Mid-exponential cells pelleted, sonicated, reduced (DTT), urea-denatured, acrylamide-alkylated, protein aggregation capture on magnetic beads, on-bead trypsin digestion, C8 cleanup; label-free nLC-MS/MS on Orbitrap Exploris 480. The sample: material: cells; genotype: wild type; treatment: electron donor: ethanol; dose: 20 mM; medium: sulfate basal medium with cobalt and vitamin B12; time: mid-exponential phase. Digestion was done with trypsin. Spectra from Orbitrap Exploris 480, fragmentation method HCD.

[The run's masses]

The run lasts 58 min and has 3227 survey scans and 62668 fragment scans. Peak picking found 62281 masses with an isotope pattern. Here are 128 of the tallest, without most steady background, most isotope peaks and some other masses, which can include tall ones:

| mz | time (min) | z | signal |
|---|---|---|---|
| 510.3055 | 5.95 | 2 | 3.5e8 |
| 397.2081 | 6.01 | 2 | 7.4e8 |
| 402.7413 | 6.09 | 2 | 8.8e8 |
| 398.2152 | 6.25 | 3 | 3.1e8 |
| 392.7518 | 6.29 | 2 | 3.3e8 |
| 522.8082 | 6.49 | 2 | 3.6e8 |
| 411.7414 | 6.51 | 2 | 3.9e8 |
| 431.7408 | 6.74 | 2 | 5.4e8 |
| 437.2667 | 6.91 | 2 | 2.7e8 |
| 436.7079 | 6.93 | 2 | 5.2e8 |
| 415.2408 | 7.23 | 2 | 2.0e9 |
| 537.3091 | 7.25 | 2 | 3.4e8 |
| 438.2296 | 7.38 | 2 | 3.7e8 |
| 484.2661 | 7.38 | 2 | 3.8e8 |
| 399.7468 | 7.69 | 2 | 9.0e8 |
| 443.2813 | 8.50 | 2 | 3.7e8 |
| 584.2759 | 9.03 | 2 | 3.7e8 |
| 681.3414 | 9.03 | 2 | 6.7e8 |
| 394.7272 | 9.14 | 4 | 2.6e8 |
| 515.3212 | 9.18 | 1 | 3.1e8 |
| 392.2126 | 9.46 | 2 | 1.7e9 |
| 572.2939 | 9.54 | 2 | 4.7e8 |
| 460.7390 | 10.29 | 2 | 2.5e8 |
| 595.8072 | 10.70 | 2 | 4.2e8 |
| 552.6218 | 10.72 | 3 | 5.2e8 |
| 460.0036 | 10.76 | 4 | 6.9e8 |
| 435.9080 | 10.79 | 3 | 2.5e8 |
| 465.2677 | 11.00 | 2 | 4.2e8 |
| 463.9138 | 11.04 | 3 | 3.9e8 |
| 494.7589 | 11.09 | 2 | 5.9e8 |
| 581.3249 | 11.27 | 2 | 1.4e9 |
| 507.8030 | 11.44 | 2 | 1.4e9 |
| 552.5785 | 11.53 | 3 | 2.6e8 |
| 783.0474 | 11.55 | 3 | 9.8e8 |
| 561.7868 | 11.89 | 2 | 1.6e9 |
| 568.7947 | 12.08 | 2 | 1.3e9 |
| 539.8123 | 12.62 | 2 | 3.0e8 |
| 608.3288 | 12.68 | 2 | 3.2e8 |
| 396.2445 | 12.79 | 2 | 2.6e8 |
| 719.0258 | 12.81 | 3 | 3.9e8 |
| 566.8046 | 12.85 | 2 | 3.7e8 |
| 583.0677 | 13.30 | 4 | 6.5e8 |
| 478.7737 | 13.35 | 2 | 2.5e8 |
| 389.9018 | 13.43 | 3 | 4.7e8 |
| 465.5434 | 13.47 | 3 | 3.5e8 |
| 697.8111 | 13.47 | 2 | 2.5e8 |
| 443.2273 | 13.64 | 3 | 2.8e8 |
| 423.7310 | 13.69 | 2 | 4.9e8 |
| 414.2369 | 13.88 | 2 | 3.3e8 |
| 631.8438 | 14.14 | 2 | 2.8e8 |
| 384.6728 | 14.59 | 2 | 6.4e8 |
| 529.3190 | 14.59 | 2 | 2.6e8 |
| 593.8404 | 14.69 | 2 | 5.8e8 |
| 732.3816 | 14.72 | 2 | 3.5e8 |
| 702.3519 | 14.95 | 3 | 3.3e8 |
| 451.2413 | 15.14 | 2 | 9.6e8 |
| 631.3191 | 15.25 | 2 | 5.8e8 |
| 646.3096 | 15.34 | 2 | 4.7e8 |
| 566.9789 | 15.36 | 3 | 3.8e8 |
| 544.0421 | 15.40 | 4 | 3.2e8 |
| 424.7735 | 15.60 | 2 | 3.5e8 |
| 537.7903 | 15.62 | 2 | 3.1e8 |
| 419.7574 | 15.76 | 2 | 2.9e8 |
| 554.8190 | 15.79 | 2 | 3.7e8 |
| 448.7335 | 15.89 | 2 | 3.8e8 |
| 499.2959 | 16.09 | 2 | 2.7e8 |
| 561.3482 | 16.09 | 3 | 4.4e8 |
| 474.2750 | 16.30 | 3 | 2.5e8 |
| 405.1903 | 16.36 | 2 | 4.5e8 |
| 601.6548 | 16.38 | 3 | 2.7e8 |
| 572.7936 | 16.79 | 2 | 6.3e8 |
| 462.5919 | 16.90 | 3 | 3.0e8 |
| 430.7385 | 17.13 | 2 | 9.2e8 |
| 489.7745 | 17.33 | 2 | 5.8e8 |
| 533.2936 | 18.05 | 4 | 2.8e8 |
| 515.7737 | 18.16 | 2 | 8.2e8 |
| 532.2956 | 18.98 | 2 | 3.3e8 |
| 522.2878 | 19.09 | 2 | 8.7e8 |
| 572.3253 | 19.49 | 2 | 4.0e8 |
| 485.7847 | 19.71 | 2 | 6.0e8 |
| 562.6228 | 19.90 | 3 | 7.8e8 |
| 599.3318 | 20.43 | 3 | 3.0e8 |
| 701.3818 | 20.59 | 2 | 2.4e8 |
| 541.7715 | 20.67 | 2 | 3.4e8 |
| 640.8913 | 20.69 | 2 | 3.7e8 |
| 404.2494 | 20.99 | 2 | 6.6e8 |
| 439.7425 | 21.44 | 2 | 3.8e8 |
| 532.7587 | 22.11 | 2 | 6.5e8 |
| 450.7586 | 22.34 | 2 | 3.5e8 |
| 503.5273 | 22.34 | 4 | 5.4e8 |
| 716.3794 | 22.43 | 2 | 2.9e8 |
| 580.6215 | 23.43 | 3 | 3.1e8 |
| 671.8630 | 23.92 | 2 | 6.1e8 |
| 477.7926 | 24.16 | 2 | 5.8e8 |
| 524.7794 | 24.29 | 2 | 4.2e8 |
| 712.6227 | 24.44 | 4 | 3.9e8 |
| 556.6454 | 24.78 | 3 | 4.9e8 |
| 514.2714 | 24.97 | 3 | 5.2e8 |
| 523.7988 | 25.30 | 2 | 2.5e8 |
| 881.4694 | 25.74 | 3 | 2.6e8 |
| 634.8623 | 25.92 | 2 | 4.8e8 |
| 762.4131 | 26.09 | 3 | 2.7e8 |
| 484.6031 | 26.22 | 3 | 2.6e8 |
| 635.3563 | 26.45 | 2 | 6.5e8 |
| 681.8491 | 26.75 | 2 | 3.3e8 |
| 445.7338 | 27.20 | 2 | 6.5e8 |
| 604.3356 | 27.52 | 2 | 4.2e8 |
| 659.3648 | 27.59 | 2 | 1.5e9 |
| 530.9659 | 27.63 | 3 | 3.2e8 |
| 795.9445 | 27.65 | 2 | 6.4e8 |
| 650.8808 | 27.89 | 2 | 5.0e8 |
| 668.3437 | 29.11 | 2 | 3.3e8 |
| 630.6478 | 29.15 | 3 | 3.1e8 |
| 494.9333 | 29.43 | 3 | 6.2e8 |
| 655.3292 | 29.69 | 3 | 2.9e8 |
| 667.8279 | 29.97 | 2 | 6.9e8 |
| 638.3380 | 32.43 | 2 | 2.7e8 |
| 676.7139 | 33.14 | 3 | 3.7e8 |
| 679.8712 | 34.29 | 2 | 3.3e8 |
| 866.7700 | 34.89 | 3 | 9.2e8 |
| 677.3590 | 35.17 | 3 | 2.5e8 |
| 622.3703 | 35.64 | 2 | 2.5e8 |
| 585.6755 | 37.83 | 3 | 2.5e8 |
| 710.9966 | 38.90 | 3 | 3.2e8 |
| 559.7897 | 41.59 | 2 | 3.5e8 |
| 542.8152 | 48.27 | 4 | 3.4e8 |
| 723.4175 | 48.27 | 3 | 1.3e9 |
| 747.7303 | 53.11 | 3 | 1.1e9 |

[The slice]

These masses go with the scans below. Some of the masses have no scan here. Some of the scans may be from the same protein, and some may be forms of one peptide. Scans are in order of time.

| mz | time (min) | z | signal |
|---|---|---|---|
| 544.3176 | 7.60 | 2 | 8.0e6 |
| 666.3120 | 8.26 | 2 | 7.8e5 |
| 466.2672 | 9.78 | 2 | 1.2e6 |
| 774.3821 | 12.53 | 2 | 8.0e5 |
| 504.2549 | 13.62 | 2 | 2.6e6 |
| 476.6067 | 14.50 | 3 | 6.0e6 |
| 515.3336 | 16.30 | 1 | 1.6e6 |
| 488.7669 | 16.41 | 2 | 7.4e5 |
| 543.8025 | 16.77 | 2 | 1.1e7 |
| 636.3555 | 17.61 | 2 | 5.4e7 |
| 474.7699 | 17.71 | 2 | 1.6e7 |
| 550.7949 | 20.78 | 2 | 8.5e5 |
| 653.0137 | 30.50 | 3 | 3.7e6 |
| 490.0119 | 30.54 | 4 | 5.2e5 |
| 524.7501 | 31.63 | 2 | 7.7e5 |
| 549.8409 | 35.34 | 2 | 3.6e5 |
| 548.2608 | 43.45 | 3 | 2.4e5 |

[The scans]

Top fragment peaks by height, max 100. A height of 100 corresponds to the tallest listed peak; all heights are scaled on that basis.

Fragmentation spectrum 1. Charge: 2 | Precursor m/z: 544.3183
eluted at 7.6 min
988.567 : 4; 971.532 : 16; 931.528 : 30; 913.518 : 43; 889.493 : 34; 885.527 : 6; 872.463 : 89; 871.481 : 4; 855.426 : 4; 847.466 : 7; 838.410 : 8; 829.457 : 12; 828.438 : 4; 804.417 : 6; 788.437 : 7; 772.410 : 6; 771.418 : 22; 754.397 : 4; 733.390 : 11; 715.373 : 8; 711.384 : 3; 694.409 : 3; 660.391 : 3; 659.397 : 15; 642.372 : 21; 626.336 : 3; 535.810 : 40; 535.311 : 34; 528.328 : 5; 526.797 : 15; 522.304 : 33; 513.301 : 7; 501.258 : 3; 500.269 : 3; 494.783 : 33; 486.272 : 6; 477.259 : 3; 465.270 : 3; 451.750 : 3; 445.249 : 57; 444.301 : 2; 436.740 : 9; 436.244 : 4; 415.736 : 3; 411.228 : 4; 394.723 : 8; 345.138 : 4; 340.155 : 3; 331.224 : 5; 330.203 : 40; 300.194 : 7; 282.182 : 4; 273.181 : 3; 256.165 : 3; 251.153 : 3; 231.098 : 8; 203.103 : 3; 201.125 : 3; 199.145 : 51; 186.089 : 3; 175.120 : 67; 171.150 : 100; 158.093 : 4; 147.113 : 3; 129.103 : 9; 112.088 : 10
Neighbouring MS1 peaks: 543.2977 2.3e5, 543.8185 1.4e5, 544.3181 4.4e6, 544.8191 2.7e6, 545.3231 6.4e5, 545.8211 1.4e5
Best match: VVTENTIRR
Reliability: 0.99
Labelled peaks:
mz,ion
171.150,a2
872.463,y7-NH3
175.120,y1
445.249,y7(2+)
199.145,b2
913.518,b8
330.203,y5(2+)
535.810,parent-NH3(2+)
889.493,y7
535.311,parent-H2O(2+)
494.783,y8(2+)
771.418,y6-NH3
642.372,y5-NH3
971.532,y8-NH3
659.397,y5
112.088,imm(R-NH3)
436.740,y7-NH3(2+)
231.098,internal TE
394.723,y6(2+)
788.437,y6
300.194,b3
486.272,y8-NH3(2+)
885.527,a8
331.224,y2
528.328,y4-NH3
871.481,y7-H2O
158.093,y1-NH3
282.182,b3-H2O
988.567,y8
411.228,b4-H2O
436.244,y7-H2O(2+)
203.103,internal TE-CO
201.125,internal VT
273.181,y4(2+)
444.301,y3

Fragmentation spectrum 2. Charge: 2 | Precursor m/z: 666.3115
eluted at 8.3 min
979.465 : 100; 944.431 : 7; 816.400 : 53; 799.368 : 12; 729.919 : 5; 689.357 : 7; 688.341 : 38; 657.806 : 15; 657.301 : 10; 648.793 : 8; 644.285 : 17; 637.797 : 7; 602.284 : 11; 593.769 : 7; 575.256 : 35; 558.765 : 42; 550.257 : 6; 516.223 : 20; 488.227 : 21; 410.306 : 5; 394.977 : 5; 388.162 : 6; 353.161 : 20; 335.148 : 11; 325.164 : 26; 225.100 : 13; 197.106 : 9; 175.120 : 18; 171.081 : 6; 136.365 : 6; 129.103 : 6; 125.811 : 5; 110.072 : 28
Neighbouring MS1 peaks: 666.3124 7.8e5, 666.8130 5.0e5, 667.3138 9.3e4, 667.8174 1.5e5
Best match: GASHYQLGNNDR
Reliability: 0.99
Labelled peaks:
mz,ion
979.465,y8
816.400,y7
558.765,y9(2+)
688.341,y6
575.256,y5
110.072,imm(H)
325.164,a4
488.227,a5
516.223,b5
353.161,b4
175.120,y1
644.285,b6
657.806,parent-NH3(2+)
225.100,internal SH
799.368,y7-NH3
335.148,b4-H2O
602.284,y10(2+)
657.301,parent-H2O(2+)
197.106,internal SH-CO
637.797,y11(2+)
593.769,y10-NH3(2+)
550.257,y9-NH3(2+)
388.162,internal SHY

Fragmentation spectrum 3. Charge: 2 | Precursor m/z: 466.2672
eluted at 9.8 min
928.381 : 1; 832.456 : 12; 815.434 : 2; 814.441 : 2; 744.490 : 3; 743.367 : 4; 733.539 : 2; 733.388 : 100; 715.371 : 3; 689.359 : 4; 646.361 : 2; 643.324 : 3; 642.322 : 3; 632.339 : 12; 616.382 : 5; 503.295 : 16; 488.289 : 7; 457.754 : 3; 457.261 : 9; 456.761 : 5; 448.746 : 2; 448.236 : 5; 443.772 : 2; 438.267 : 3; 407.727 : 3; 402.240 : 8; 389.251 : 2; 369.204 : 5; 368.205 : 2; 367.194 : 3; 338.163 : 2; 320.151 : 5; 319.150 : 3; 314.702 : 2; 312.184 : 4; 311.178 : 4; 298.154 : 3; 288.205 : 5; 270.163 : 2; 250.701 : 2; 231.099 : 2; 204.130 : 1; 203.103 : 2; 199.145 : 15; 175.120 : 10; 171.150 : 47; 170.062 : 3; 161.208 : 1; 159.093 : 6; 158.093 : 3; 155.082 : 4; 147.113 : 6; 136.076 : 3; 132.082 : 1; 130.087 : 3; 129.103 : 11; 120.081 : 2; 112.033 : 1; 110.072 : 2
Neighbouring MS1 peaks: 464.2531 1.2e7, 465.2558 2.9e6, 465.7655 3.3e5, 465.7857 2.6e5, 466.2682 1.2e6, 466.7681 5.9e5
Compared with scan 1, the neutral mass is about 156.10 Da lighter. Recurring here: that scan's b2 and y1. Shifted by that mass, divided by the ion's charge: that scan's y3 to 288.205 (y2 here), y5 to 503.295 (y4 here), y6 to 632.339 (y5 here), y7 to 733.388 (y6 here), y7(2+) to 367.194 (y6(2+) here).
Best match: VVTENTIR
Reliability: 0.99
Labelled peaks:
mz,ion
733.388,y6
171.150,a2
503.295,y4
199.145,b2
632.339,y5
832.456,y7
175.120,y1
457.261,parent-H2O(2+)
288.205,y2
367.194,y6(2+)
715.371,y6-H2O
457.754,parent-NH3(2+)
407.727,y7-H2O(2+)
158.093,y1-NH3
231.099,internal TE
203.103,internal TE-CO
389.251,y3
814.441,y7-H2O
815.434,y7-NH3

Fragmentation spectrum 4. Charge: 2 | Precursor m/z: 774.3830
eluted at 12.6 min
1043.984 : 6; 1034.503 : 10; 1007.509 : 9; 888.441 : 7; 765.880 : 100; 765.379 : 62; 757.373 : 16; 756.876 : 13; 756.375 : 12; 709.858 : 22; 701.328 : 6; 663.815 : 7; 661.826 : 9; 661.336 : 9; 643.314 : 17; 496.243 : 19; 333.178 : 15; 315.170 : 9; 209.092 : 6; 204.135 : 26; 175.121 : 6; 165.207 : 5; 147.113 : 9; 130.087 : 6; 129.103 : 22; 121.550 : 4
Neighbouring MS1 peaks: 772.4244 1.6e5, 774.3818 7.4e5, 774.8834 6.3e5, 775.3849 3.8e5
Best match: EPGEKNHLFYEGK
Reliability: 0.99
Labelled peaks:
mz,ion
765.880,parent-NH3(2+)
765.379,parent-H2O(2+)
204.135,y2
709.858,y12(2+)
129.103,y1-H2O
496.243,y4
643.314,y5
333.178,y3
1034.503,b9-H2O
315.170,y3-H2O
1007.509,y8
661.336,y11(2+)
147.113,y1
888.441,b8-NH3
663.815,b11-H2O(2+)
209.092,b2-H2O
701.328,b12(2+)
130.087,y1-NH3

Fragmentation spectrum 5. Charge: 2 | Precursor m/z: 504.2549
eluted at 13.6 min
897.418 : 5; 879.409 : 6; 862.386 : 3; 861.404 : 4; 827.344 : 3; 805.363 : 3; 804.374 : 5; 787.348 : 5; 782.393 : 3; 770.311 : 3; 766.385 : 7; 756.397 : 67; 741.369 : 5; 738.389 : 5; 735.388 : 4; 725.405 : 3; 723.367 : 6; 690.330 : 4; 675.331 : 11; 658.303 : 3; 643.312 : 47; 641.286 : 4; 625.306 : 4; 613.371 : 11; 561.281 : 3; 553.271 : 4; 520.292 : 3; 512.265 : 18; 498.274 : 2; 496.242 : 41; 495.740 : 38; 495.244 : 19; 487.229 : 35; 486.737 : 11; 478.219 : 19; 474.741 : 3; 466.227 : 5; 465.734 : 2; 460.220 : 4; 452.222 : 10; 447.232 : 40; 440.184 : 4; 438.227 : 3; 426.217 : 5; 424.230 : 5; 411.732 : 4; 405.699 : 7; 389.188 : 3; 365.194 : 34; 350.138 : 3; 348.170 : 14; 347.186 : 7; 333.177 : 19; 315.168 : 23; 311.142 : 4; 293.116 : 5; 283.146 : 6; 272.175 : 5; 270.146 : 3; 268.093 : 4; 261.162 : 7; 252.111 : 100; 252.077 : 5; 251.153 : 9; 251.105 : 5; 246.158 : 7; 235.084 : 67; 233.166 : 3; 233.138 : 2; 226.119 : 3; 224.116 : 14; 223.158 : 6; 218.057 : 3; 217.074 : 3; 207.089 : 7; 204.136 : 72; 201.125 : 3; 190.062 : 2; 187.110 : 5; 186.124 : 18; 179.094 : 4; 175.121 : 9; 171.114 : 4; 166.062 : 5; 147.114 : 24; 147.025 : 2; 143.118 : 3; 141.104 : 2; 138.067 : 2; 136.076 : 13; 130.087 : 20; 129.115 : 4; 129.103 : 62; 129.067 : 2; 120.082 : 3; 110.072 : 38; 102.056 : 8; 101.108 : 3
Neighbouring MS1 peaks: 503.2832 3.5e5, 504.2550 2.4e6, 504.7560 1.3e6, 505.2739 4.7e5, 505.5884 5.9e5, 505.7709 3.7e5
Against scan 4, the neutral mass is about 540.26 Da lighter. Shared peaks include that scan's y1, y2, y3, y4 and y5.
Best match: NHLFYEGK
Reliability: 0.99
Labelled peaks:
mz,ion
252.111,b2
204.136,y2
235.084,b2-NH3
756.397,y6
129.103,y1-H2O
643.312,y5
496.242,y4
447.232,y7(2+)
110.072,imm(H)
495.740,parent-NH3(2+)
365.194,b3
147.114,y1
315.168,y3-H2O
130.087,y1-NH3
495.244,parent-H2O(2+)
333.177,y3
186.124,y2-H2O
512.265,b4
224.116,a2
348.170,b3-NH3
136.076,imm(Y)
675.331,b5
251.153,internal HL
102.056,imm(E)
261.162,internal LF
347.186,b3-H2O
283.146,internal FY-CO
223.158,internal HL-CO
787.348,b6-NH3
804.374,b6
187.110,y2-NH3
293.116,internal YE
738.389,y6-H2O
311.142,internal FY
553.271,internal LFYE
440.184,internal FYE
625.306,y5-H2O
120.082,imm(F)
233.166,internal LF-CO
658.303,b5-NH3
350.138,internal YEG
438.227,y7-H2O(2+)
101.108,imm(K)
561.281,internal HLFY

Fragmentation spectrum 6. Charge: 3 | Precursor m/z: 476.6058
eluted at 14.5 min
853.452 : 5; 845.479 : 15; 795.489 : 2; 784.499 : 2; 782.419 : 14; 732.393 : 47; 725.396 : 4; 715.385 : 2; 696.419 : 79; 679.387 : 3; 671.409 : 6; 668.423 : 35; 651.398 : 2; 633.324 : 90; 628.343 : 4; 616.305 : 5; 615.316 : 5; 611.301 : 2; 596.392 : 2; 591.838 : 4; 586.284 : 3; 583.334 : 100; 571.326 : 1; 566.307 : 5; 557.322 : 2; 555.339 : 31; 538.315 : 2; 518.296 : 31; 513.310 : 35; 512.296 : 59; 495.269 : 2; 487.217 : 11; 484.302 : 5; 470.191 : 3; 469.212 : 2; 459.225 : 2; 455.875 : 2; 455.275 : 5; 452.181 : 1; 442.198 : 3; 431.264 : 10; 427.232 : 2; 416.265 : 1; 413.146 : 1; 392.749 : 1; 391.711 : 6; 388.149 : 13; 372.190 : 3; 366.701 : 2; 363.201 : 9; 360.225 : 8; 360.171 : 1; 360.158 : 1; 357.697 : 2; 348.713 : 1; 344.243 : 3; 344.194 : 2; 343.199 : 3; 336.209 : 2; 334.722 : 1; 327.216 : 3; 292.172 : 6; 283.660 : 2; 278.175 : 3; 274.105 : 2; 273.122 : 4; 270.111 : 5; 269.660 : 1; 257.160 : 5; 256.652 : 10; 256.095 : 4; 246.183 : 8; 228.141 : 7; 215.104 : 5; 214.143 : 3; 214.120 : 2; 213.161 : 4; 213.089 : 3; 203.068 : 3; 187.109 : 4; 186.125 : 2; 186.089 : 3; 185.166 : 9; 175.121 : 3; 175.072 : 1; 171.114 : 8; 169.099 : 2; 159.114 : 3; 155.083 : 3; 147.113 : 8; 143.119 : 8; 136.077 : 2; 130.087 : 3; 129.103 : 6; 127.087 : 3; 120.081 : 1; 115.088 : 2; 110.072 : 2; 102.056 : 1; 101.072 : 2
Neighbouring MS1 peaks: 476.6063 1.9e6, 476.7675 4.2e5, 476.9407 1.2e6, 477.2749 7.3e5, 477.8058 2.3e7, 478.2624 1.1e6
Best match: RLGQGALVDSANVK
Reliability: 0.99
Labelled peaks:
mz,ion
583.334,b6
633.324,y6
696.419,b7
512.296,b5
732.393,y7
668.423,a7
555.339,a6
518.296,y5
845.479,y8
388.149,internal DSAN
256.652,b5(2+)
431.264,y4
185.166,internal LV-CO
360.225,y3
143.119,internal LG-CO
147.113,y1
246.183,y2
171.114,internal LG
228.141,b4(2+)
129.103,y1-H2O
292.172,b6(2+)
455.275,b4
215.104,internal VD
615.316,y6-H2O
566.307,b6-NH3
484.302,a5
256.095,internal DSA-H2O
273.122,internal SAN
187.109,internal VD-CO
213.161,internal LV
343.199,y3-NH3
203.068,internal DS
127.087,b2-NH3(2+)
679.387,b7-NH3
186.089,internal GQ
130.087,y1-NH3
327.216,b3
372.190,internal SANV
357.697,y7-H2O(2+)
283.660,b6-NH3(2+)
101.072,imm(Q)
795.489,b8
186.125,internal NV-CO
366.701,y7(2+)
214.120,internal NV
274.105,internal DSA
495.269,b5-NH3
348.713,b7(2+)
175.072,internal DS-CO

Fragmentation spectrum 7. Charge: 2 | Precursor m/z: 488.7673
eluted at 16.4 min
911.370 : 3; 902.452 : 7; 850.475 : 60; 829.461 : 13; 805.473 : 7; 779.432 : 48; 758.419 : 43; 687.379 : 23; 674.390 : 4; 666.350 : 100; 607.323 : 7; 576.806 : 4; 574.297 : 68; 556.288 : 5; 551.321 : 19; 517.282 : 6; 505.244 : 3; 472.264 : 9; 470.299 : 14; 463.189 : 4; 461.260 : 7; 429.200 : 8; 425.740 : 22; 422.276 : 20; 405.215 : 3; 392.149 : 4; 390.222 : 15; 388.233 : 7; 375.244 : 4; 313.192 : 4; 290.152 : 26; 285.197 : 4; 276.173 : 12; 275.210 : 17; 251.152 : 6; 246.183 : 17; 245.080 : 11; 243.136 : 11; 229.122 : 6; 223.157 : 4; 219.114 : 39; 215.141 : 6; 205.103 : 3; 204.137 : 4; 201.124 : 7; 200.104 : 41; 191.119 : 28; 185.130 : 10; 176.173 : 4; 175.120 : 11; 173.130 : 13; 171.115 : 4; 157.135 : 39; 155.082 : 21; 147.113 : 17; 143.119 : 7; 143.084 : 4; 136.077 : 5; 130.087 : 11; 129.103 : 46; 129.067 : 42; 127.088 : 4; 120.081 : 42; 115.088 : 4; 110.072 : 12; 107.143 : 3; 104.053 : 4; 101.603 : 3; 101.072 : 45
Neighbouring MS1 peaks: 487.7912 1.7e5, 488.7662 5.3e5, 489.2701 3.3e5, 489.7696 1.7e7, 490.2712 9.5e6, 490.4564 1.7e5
Best match: FAAIGEAAAR
Reliability: 0.99
Labelled peaks:
mz,ion
574.297,y6
758.419,y8
120.081,imm(F)
219.114,b2
191.119,a2
290.152,b3
687.379,y7
829.461,y9
175.120,y1
388.233,y4
517.282,y5
556.288,y6-H2O

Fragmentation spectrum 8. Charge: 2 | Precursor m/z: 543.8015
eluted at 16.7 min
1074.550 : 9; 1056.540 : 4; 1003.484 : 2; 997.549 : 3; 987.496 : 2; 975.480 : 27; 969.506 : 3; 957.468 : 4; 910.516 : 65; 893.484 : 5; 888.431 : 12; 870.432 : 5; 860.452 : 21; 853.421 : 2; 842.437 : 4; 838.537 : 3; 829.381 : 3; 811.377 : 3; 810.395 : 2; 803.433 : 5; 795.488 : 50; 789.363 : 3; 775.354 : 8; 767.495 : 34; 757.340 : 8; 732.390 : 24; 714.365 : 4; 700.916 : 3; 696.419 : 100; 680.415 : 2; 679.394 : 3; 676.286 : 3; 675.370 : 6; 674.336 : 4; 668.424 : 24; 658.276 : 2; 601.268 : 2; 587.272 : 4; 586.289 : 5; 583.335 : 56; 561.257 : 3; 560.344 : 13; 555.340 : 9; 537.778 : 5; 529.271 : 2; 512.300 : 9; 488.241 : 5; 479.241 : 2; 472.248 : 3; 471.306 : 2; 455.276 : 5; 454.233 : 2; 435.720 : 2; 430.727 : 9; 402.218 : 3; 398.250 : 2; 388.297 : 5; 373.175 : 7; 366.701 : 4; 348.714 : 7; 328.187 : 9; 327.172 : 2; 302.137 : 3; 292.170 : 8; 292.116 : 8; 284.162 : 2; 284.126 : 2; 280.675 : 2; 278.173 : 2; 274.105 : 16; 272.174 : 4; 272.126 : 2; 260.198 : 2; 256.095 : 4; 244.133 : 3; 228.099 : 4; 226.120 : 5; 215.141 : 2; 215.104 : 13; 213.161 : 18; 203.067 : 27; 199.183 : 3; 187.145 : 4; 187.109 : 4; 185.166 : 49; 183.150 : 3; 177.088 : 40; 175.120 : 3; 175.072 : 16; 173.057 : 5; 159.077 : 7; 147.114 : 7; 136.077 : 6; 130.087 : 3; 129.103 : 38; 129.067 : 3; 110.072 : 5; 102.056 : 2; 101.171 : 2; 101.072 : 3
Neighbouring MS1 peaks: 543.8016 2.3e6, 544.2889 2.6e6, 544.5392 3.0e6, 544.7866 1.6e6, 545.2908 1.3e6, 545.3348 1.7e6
Relative to scan 6, the neutral mass is about 341.21 Da lighter. Shared peaks include that scan's b4, b5, b6, b6(2+), b7, b7(2+) and b8. Shifted by that mass: that scan's y5 to 177.088 (y2 here), y6 to 292.116 (y3 here).
Best match: RLGQGALVDSA
Reliability: 0.99
Labelled peaks:
mz,ion
696.419,b7
910.516,b9
583.335,b6
795.488,b8
185.166,internal LV-CO
177.088,y2
767.495,a8
203.067,internal DS
668.424,a7
213.161,internal LV
274.105,y3-H2O
175.072,internal DS-CO
215.104,internal VD
555.340,a6
328.187,internal LVD
512.300,b5
292.116,y3
292.170,b6(2+)
373.175,y4-H2O
348.714,b7(2+)
159.077,y2-H2O
455.276,b4
893.484,b9-NH3
187.109,internal VD-CO
101.072,imm(Q)
997.549,b10
679.394,b7-NH3
129.067,internal GA
302.137,internal VDS
284.126,internal VDS-H2O
398.250,b8(2+)

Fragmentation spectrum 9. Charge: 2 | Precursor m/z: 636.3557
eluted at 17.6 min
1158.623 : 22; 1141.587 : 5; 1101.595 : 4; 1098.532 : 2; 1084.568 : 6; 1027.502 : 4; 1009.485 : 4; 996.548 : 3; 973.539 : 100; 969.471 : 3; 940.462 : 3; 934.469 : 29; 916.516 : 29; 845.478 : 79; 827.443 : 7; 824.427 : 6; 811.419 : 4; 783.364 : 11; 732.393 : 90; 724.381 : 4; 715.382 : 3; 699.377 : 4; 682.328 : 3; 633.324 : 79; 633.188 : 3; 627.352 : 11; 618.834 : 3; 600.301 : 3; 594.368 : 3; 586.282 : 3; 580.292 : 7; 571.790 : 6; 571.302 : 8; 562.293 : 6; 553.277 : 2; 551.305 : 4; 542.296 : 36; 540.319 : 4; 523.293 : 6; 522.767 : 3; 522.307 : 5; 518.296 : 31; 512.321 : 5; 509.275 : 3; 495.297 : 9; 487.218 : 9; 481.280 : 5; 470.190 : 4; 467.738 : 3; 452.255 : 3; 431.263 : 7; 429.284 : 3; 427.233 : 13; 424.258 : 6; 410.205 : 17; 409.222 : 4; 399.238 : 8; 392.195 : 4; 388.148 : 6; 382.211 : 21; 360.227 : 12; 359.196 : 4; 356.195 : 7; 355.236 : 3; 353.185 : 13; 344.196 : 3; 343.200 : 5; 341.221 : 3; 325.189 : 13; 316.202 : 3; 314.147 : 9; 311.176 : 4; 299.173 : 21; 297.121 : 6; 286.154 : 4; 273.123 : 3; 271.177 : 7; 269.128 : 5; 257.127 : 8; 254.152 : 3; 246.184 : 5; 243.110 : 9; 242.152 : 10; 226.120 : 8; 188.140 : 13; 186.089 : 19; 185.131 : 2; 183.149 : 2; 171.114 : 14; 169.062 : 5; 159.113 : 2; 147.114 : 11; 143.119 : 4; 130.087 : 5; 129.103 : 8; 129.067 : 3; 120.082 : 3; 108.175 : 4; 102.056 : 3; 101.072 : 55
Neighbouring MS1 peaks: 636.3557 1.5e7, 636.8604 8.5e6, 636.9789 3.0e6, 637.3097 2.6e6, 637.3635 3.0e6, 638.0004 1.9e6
Compared with scan 6, the neutral mass is about 156.10 Da lighter. Shared peaks include that scan's y1, y2, y3, y4, y5, y6, y7 and y8. Moved by the same mass: that scan's b3 to 171.114 (b2 here), b4 to 299.173 (b3 here), b5 to 356.195 (b4 here), b6 to 427.233 (b5 here), b7 to 540.319 (b6 here).
Best match: LGQGALVDSANVK
Reliability: 0.99
Labelled peaks:
mz,ion
973.539,y10
732.393,y7
633.324,y6
845.478,y8
101.072,imm(Q)
542.296,y11-H2O(2+)
518.296,y5
916.516,y9
1158.623,y12
299.173,b3
186.089,internal GQ
410.205,b5-NH3
171.114,b2
427.233,b5
360.227,y3
147.114,y1
627.352,parent-H2O(2+)
242.152,internal GAL
243.110,internal GQG
314.147,internal GQGA
571.302,y12-NH3(2+)
399.238,a5
257.127,internal QGA
129.103,y1-H2O
356.195,b4
431.263,y4
271.177,a3
1084.568,y11-NH3
388.148,internal DSAN
523.293,b6-NH3
824.427,b9-NH3
246.184,y2
522.307,b6-H2O
512.321,a6
130.087,y1-NH3
343.200,y3-NH3
1141.587,y12-NH3
540.319,b6
551.305,y11(2+)
409.222,b5-H2O
143.119,a2
1101.595,y11
341.221,internal GALV
129.067,internal GA
273.123,internal SAN
185.131,internal AL
Looks chimeric with: GRYLFSSESVTEGHPDK/3 at m/z 636.98, with y3 359.196, y5 553.277, b6 724.381, y7 783.364, b7 811.419, b8 940.462, y9 969.471

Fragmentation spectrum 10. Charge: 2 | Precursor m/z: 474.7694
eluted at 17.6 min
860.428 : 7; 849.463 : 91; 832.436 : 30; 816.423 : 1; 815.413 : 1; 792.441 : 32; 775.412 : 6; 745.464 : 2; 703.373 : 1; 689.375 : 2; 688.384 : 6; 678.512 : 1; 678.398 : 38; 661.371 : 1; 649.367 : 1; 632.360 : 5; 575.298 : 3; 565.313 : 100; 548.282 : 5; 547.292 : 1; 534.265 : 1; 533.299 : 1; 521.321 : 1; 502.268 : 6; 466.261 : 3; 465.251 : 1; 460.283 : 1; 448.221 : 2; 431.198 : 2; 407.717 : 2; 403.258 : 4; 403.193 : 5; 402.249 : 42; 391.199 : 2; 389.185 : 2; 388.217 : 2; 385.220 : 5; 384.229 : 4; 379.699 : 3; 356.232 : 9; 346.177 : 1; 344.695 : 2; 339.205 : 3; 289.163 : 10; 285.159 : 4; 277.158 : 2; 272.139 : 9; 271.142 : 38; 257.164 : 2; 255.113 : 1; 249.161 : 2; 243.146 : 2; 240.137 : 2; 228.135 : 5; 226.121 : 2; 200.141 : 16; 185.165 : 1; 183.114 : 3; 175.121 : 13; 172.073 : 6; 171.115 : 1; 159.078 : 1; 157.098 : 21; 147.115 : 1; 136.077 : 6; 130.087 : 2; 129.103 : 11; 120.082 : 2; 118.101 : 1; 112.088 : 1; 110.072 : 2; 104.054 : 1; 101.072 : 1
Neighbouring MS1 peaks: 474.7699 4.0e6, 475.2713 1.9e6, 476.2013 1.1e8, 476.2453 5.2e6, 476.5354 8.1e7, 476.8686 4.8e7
Best match: VGNLYLNR
Reliability: 0.99
Labelled peaks:
mz,ion
565.313,y4
849.463,y7
402.249,y3
271.142,b3
678.398,y5
792.441,y6
832.436,y7-NH3
157.098,b2
200.141,internal NL-CO
175.121,y1
129.103,a2
289.163,y2
272.139,y2-NH3
356.232,a4
172.073,internal GN
775.412,y6-NH3
136.077,imm(Y)
228.135,internal NL
385.220,y3-NH3
548.282,y4-NH3
285.159,internal GNL
384.229,b4
466.261,parent-NH3(2+)
249.161,internal LY-CO
277.158,internal LY
391.199,internal NLY
243.146,a3
448.221,internal GNLY
661.371,y5-NH3
112.088,imm(R-NH3)
547.292,b5

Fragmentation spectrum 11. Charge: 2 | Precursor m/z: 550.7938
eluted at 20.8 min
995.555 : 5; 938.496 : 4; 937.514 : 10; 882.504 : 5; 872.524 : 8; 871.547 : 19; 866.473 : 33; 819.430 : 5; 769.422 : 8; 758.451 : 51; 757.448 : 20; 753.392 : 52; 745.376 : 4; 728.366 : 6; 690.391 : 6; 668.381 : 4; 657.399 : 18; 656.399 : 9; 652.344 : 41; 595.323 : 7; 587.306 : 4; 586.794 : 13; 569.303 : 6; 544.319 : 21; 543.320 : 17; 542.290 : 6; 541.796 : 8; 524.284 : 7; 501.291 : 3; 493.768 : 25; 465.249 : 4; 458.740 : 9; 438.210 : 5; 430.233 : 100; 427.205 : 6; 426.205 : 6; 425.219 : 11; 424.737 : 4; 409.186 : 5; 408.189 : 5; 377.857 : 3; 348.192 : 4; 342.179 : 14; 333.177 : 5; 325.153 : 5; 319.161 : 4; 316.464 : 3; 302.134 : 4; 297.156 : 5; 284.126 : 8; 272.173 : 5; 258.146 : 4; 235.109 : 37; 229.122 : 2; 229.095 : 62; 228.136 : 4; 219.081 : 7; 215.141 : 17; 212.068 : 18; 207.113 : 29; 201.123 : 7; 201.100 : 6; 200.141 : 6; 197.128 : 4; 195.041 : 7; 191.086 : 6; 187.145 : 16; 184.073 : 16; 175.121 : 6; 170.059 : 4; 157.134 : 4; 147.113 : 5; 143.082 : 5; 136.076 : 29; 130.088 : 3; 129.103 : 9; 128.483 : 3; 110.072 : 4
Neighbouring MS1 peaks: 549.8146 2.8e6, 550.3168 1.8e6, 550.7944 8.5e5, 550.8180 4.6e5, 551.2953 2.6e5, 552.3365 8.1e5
Best match: YALTGAVYSR
Reliability: 0.99
Labelled peaks:
mz,ion
753.392,y7
652.344,y6
235.109,b2
866.473,y8
207.113,a2
136.076,imm(Y)
425.219,y3
937.514,y9
541.796,parent-H2O(2+)
595.323,y5
524.284,y4
175.121,y1
408.189,y3-NH3
348.192,b3
424.737,y8-H2O(2+)
228.136,internal GAV

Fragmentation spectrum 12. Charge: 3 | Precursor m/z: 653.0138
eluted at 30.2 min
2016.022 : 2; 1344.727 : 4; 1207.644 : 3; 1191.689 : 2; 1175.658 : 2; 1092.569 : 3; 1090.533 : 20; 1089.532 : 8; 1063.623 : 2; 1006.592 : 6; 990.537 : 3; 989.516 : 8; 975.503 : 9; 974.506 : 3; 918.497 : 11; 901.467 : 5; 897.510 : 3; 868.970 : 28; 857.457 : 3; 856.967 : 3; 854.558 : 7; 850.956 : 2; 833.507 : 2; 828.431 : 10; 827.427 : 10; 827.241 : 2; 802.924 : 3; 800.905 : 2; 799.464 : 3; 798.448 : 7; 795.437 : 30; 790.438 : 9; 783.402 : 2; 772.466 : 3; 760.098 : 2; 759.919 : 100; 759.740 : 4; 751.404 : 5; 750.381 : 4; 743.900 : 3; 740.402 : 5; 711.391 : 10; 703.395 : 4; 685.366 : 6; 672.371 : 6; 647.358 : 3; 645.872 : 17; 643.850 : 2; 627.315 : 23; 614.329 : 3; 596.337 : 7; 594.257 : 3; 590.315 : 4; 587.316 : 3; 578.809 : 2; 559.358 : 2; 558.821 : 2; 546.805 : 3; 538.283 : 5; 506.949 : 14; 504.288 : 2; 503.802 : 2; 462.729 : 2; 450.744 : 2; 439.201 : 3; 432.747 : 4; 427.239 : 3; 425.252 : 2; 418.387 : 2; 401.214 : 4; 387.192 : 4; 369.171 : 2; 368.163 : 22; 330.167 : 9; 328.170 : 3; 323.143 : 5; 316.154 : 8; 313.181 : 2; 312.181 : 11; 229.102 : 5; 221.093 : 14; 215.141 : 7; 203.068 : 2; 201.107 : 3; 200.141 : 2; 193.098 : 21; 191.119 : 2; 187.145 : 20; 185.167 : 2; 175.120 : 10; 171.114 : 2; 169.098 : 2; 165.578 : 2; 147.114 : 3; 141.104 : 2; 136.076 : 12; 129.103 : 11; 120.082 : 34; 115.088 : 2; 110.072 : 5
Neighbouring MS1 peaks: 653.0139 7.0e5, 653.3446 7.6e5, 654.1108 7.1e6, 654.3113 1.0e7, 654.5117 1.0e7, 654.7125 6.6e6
Best match: GYFAPMVVVEGIRPEHR
Reliability: 0.99
Labelled peaks:
mz,ion
759.919,y13(2+)
120.082,imm(F)
795.437,y14(2+)
868.970,y15(2+)
368.163,b3
193.098,a2
645.872,y11(2+)
221.093,b2
136.076,imm(Y)
312.181,y2
711.391,y12(2+)
175.120,y1
790.438,y6-NH3
596.337,y10(2+)
229.102,internal PM
751.404,y13-NH3(2+)
538.283,y4
110.072,imm(H)
432.747,y7(2+)
546.805,y9(2+)
439.201,b4
427.239,internal PMVV
201.107,internal PM-CO
328.170,internal PMV
169.098,internal AP
171.114,internal GI
141.104,internal AP-CO
Looks chimeric with: TLDFSLPEPER/2 at m/z 652.33, with b2 215.141, b3 330.167, y3 401.214, y5 627.315, y6 740.402, y7 827.427, y8 974.506, y9 1089.532

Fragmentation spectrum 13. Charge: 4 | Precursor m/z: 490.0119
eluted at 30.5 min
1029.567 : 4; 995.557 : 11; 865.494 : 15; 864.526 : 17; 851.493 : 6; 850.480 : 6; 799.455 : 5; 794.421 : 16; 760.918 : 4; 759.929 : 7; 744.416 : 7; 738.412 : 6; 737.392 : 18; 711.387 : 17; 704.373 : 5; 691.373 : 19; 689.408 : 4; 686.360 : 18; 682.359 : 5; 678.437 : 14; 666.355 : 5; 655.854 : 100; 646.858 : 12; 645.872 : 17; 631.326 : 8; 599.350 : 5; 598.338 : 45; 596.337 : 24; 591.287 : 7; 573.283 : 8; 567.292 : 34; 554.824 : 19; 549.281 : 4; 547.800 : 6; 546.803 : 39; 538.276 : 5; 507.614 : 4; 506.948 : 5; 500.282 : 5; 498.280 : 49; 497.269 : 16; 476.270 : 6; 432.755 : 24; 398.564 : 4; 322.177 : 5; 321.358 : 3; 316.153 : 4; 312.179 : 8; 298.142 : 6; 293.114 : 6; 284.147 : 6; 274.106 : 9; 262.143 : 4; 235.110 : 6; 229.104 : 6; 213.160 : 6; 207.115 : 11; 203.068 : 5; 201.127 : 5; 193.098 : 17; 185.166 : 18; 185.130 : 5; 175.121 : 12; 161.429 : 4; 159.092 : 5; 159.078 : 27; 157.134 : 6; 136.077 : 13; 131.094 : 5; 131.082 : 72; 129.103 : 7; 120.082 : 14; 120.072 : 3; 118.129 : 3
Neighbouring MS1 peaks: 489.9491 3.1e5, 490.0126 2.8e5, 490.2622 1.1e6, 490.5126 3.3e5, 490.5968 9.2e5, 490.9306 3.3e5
Same neutral mass as scan 12, in a different charge state and at about the same time. Shared peaks include that scan's y1, y2, y4, y9(2+), y10(2+), y11(2+) and y12(2+).
Best match: GYFAPMVVVEGIRPEHR
Reliability: 0.99
Labelled peaks:
mz,ion
546.803,y9(2+)
596.337,y10(2+)
645.872,y11(2+)
193.098,a2
711.387,y12(2+)
497.269,y8(2+)
120.082,imm(F)
136.077,imm(Y)
175.121,y1
312.179,y2
538.276,y4
506.948,y13(3+)

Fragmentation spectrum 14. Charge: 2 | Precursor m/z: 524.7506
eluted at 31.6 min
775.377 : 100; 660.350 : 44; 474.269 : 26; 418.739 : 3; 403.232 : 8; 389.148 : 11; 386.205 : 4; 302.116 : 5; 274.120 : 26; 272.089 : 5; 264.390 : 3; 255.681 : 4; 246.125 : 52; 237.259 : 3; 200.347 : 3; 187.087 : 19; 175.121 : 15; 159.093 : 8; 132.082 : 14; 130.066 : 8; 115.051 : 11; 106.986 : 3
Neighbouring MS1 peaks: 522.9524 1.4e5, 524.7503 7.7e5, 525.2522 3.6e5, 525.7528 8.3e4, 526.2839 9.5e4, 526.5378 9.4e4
Best match: SWDWALDR
Reliability: 0.99
Labelled peaks:
mz,ion
775.377,y6
246.125,a2
660.350,y5
474.269,y4
274.120,b2
175.121,y1
389.148,b3
159.093,imm(W)
403.232,y3
302.116,internal WD
386.205,y3-NH3

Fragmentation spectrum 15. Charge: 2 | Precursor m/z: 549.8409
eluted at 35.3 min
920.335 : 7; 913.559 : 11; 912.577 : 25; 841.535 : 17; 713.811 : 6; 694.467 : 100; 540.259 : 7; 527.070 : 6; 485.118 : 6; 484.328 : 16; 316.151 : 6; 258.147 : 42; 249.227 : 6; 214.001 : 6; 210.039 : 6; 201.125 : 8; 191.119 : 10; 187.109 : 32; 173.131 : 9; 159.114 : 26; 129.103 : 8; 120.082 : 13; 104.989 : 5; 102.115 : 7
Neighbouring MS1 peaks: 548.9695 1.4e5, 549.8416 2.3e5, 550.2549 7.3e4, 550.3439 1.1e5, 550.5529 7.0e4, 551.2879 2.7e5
Best match: unassigned

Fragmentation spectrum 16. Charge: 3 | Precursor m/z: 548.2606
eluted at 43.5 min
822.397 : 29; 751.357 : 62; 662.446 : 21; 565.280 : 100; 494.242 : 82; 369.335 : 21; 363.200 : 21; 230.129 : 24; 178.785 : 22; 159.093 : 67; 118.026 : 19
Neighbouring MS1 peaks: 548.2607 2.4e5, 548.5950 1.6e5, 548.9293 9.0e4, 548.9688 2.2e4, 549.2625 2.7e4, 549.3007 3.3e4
Best match: ASSFDEAIAWAMSTR
Reliability: 0.90
Labelled peaks:
mz,ion
565.280,y5
494.242,y4
159.093,imm(W)
751.357,y6
822.397,y7
363.200,y3

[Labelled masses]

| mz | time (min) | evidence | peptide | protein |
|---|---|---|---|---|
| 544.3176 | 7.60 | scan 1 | VVTENTIRR | L-glutamate gamma-semialdehyde dehydrogenase (A0A4V0YQD7) |
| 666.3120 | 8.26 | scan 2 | GASHYQLGNNDR | 4Fe-4S Mo/W bis-MGD-type domain-containing protein (A0A4P6I0W8) |
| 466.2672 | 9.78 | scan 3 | VVTENTIR | L-glutamate gamma-semialdehyde dehydrogenase (A0A4V0YQD7) |
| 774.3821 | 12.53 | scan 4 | EPGEKNHLFYEGK | L-glutamate gamma-semialdehyde dehydrogenase (A0A4V0YQD7) |
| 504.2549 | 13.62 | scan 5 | NHLFYEGK | L-glutamate gamma-semialdehyde dehydrogenase (A0A4V0YQD7) |
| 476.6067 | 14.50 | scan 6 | RLGQGALVDSANVK | rpmI |
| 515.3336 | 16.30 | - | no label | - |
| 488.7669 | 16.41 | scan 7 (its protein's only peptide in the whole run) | FAAIGEAAAR | histidine kinase (A0A4P6HND3) (rests on one peptide) |
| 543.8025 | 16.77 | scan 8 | RLGQGALVDSA | rpmI |
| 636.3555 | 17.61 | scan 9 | LGQGALVDSANVK | rpmI |
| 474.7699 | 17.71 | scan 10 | VGNLYLNR | L-glutamate gamma-semialdehyde dehydrogenase (A0A4V0YQD7) |
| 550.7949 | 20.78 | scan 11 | YALTGAVYSR | L-glutamate gamma-semialdehyde dehydrogenase (A0A4V0YQD7) |
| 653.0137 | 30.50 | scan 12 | GYFAPMVVVEGIRPEHR | L-glutamate gamma-semialdehyde dehydrogenase (A0A4V0YQD7) |
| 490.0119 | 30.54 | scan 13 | GYFAPMVVVEGIRPEHR | L-glutamate gamma-semialdehyde dehydrogenase (A0A4V0YQD7) |
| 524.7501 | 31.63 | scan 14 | SWDWALDR | 4Fe-4S Mo/W bis-MGD-type domain-containing protein (A0A4P6I0W8) |
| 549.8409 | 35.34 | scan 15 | no label | - |
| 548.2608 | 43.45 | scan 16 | ASSFDEAIAWAMSTR | L-glutamate gamma-semialdehyde dehydrogenase (A0A4V0YQD7) |

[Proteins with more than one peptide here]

- Scans 1, 3, 4, 5, 10, 11, 12, 13 and 16: 8 peptides of L-glutamate gamma-semialdehyde dehydrogenase (C3Y92_01280, A0A4V0YQD7, Solidesulfovibrio carbinolicus). These scans cover residues 634-646, 868-884, 900-924, 938-945 and 983-991 of its 1004 residues.
- Scans 2 and 14: 2 peptides of 4Fe-4S Mo/W bis-MGD-type domain-containing protein (C3Y92_09255, A0A4P6I0W8, Solidesulfovibrio carbinolicus). These scans cover residues 91-102 and 121-128 of its 191 residues.
- Scans 6, 8 and 9: 3 peptides of Large ribosomal subunit protein bL35 (rpmI, A0A4P6HNF3, Solidesulfovibrio carbinolicus). These scans cover residues 43-56 of its 65 residues.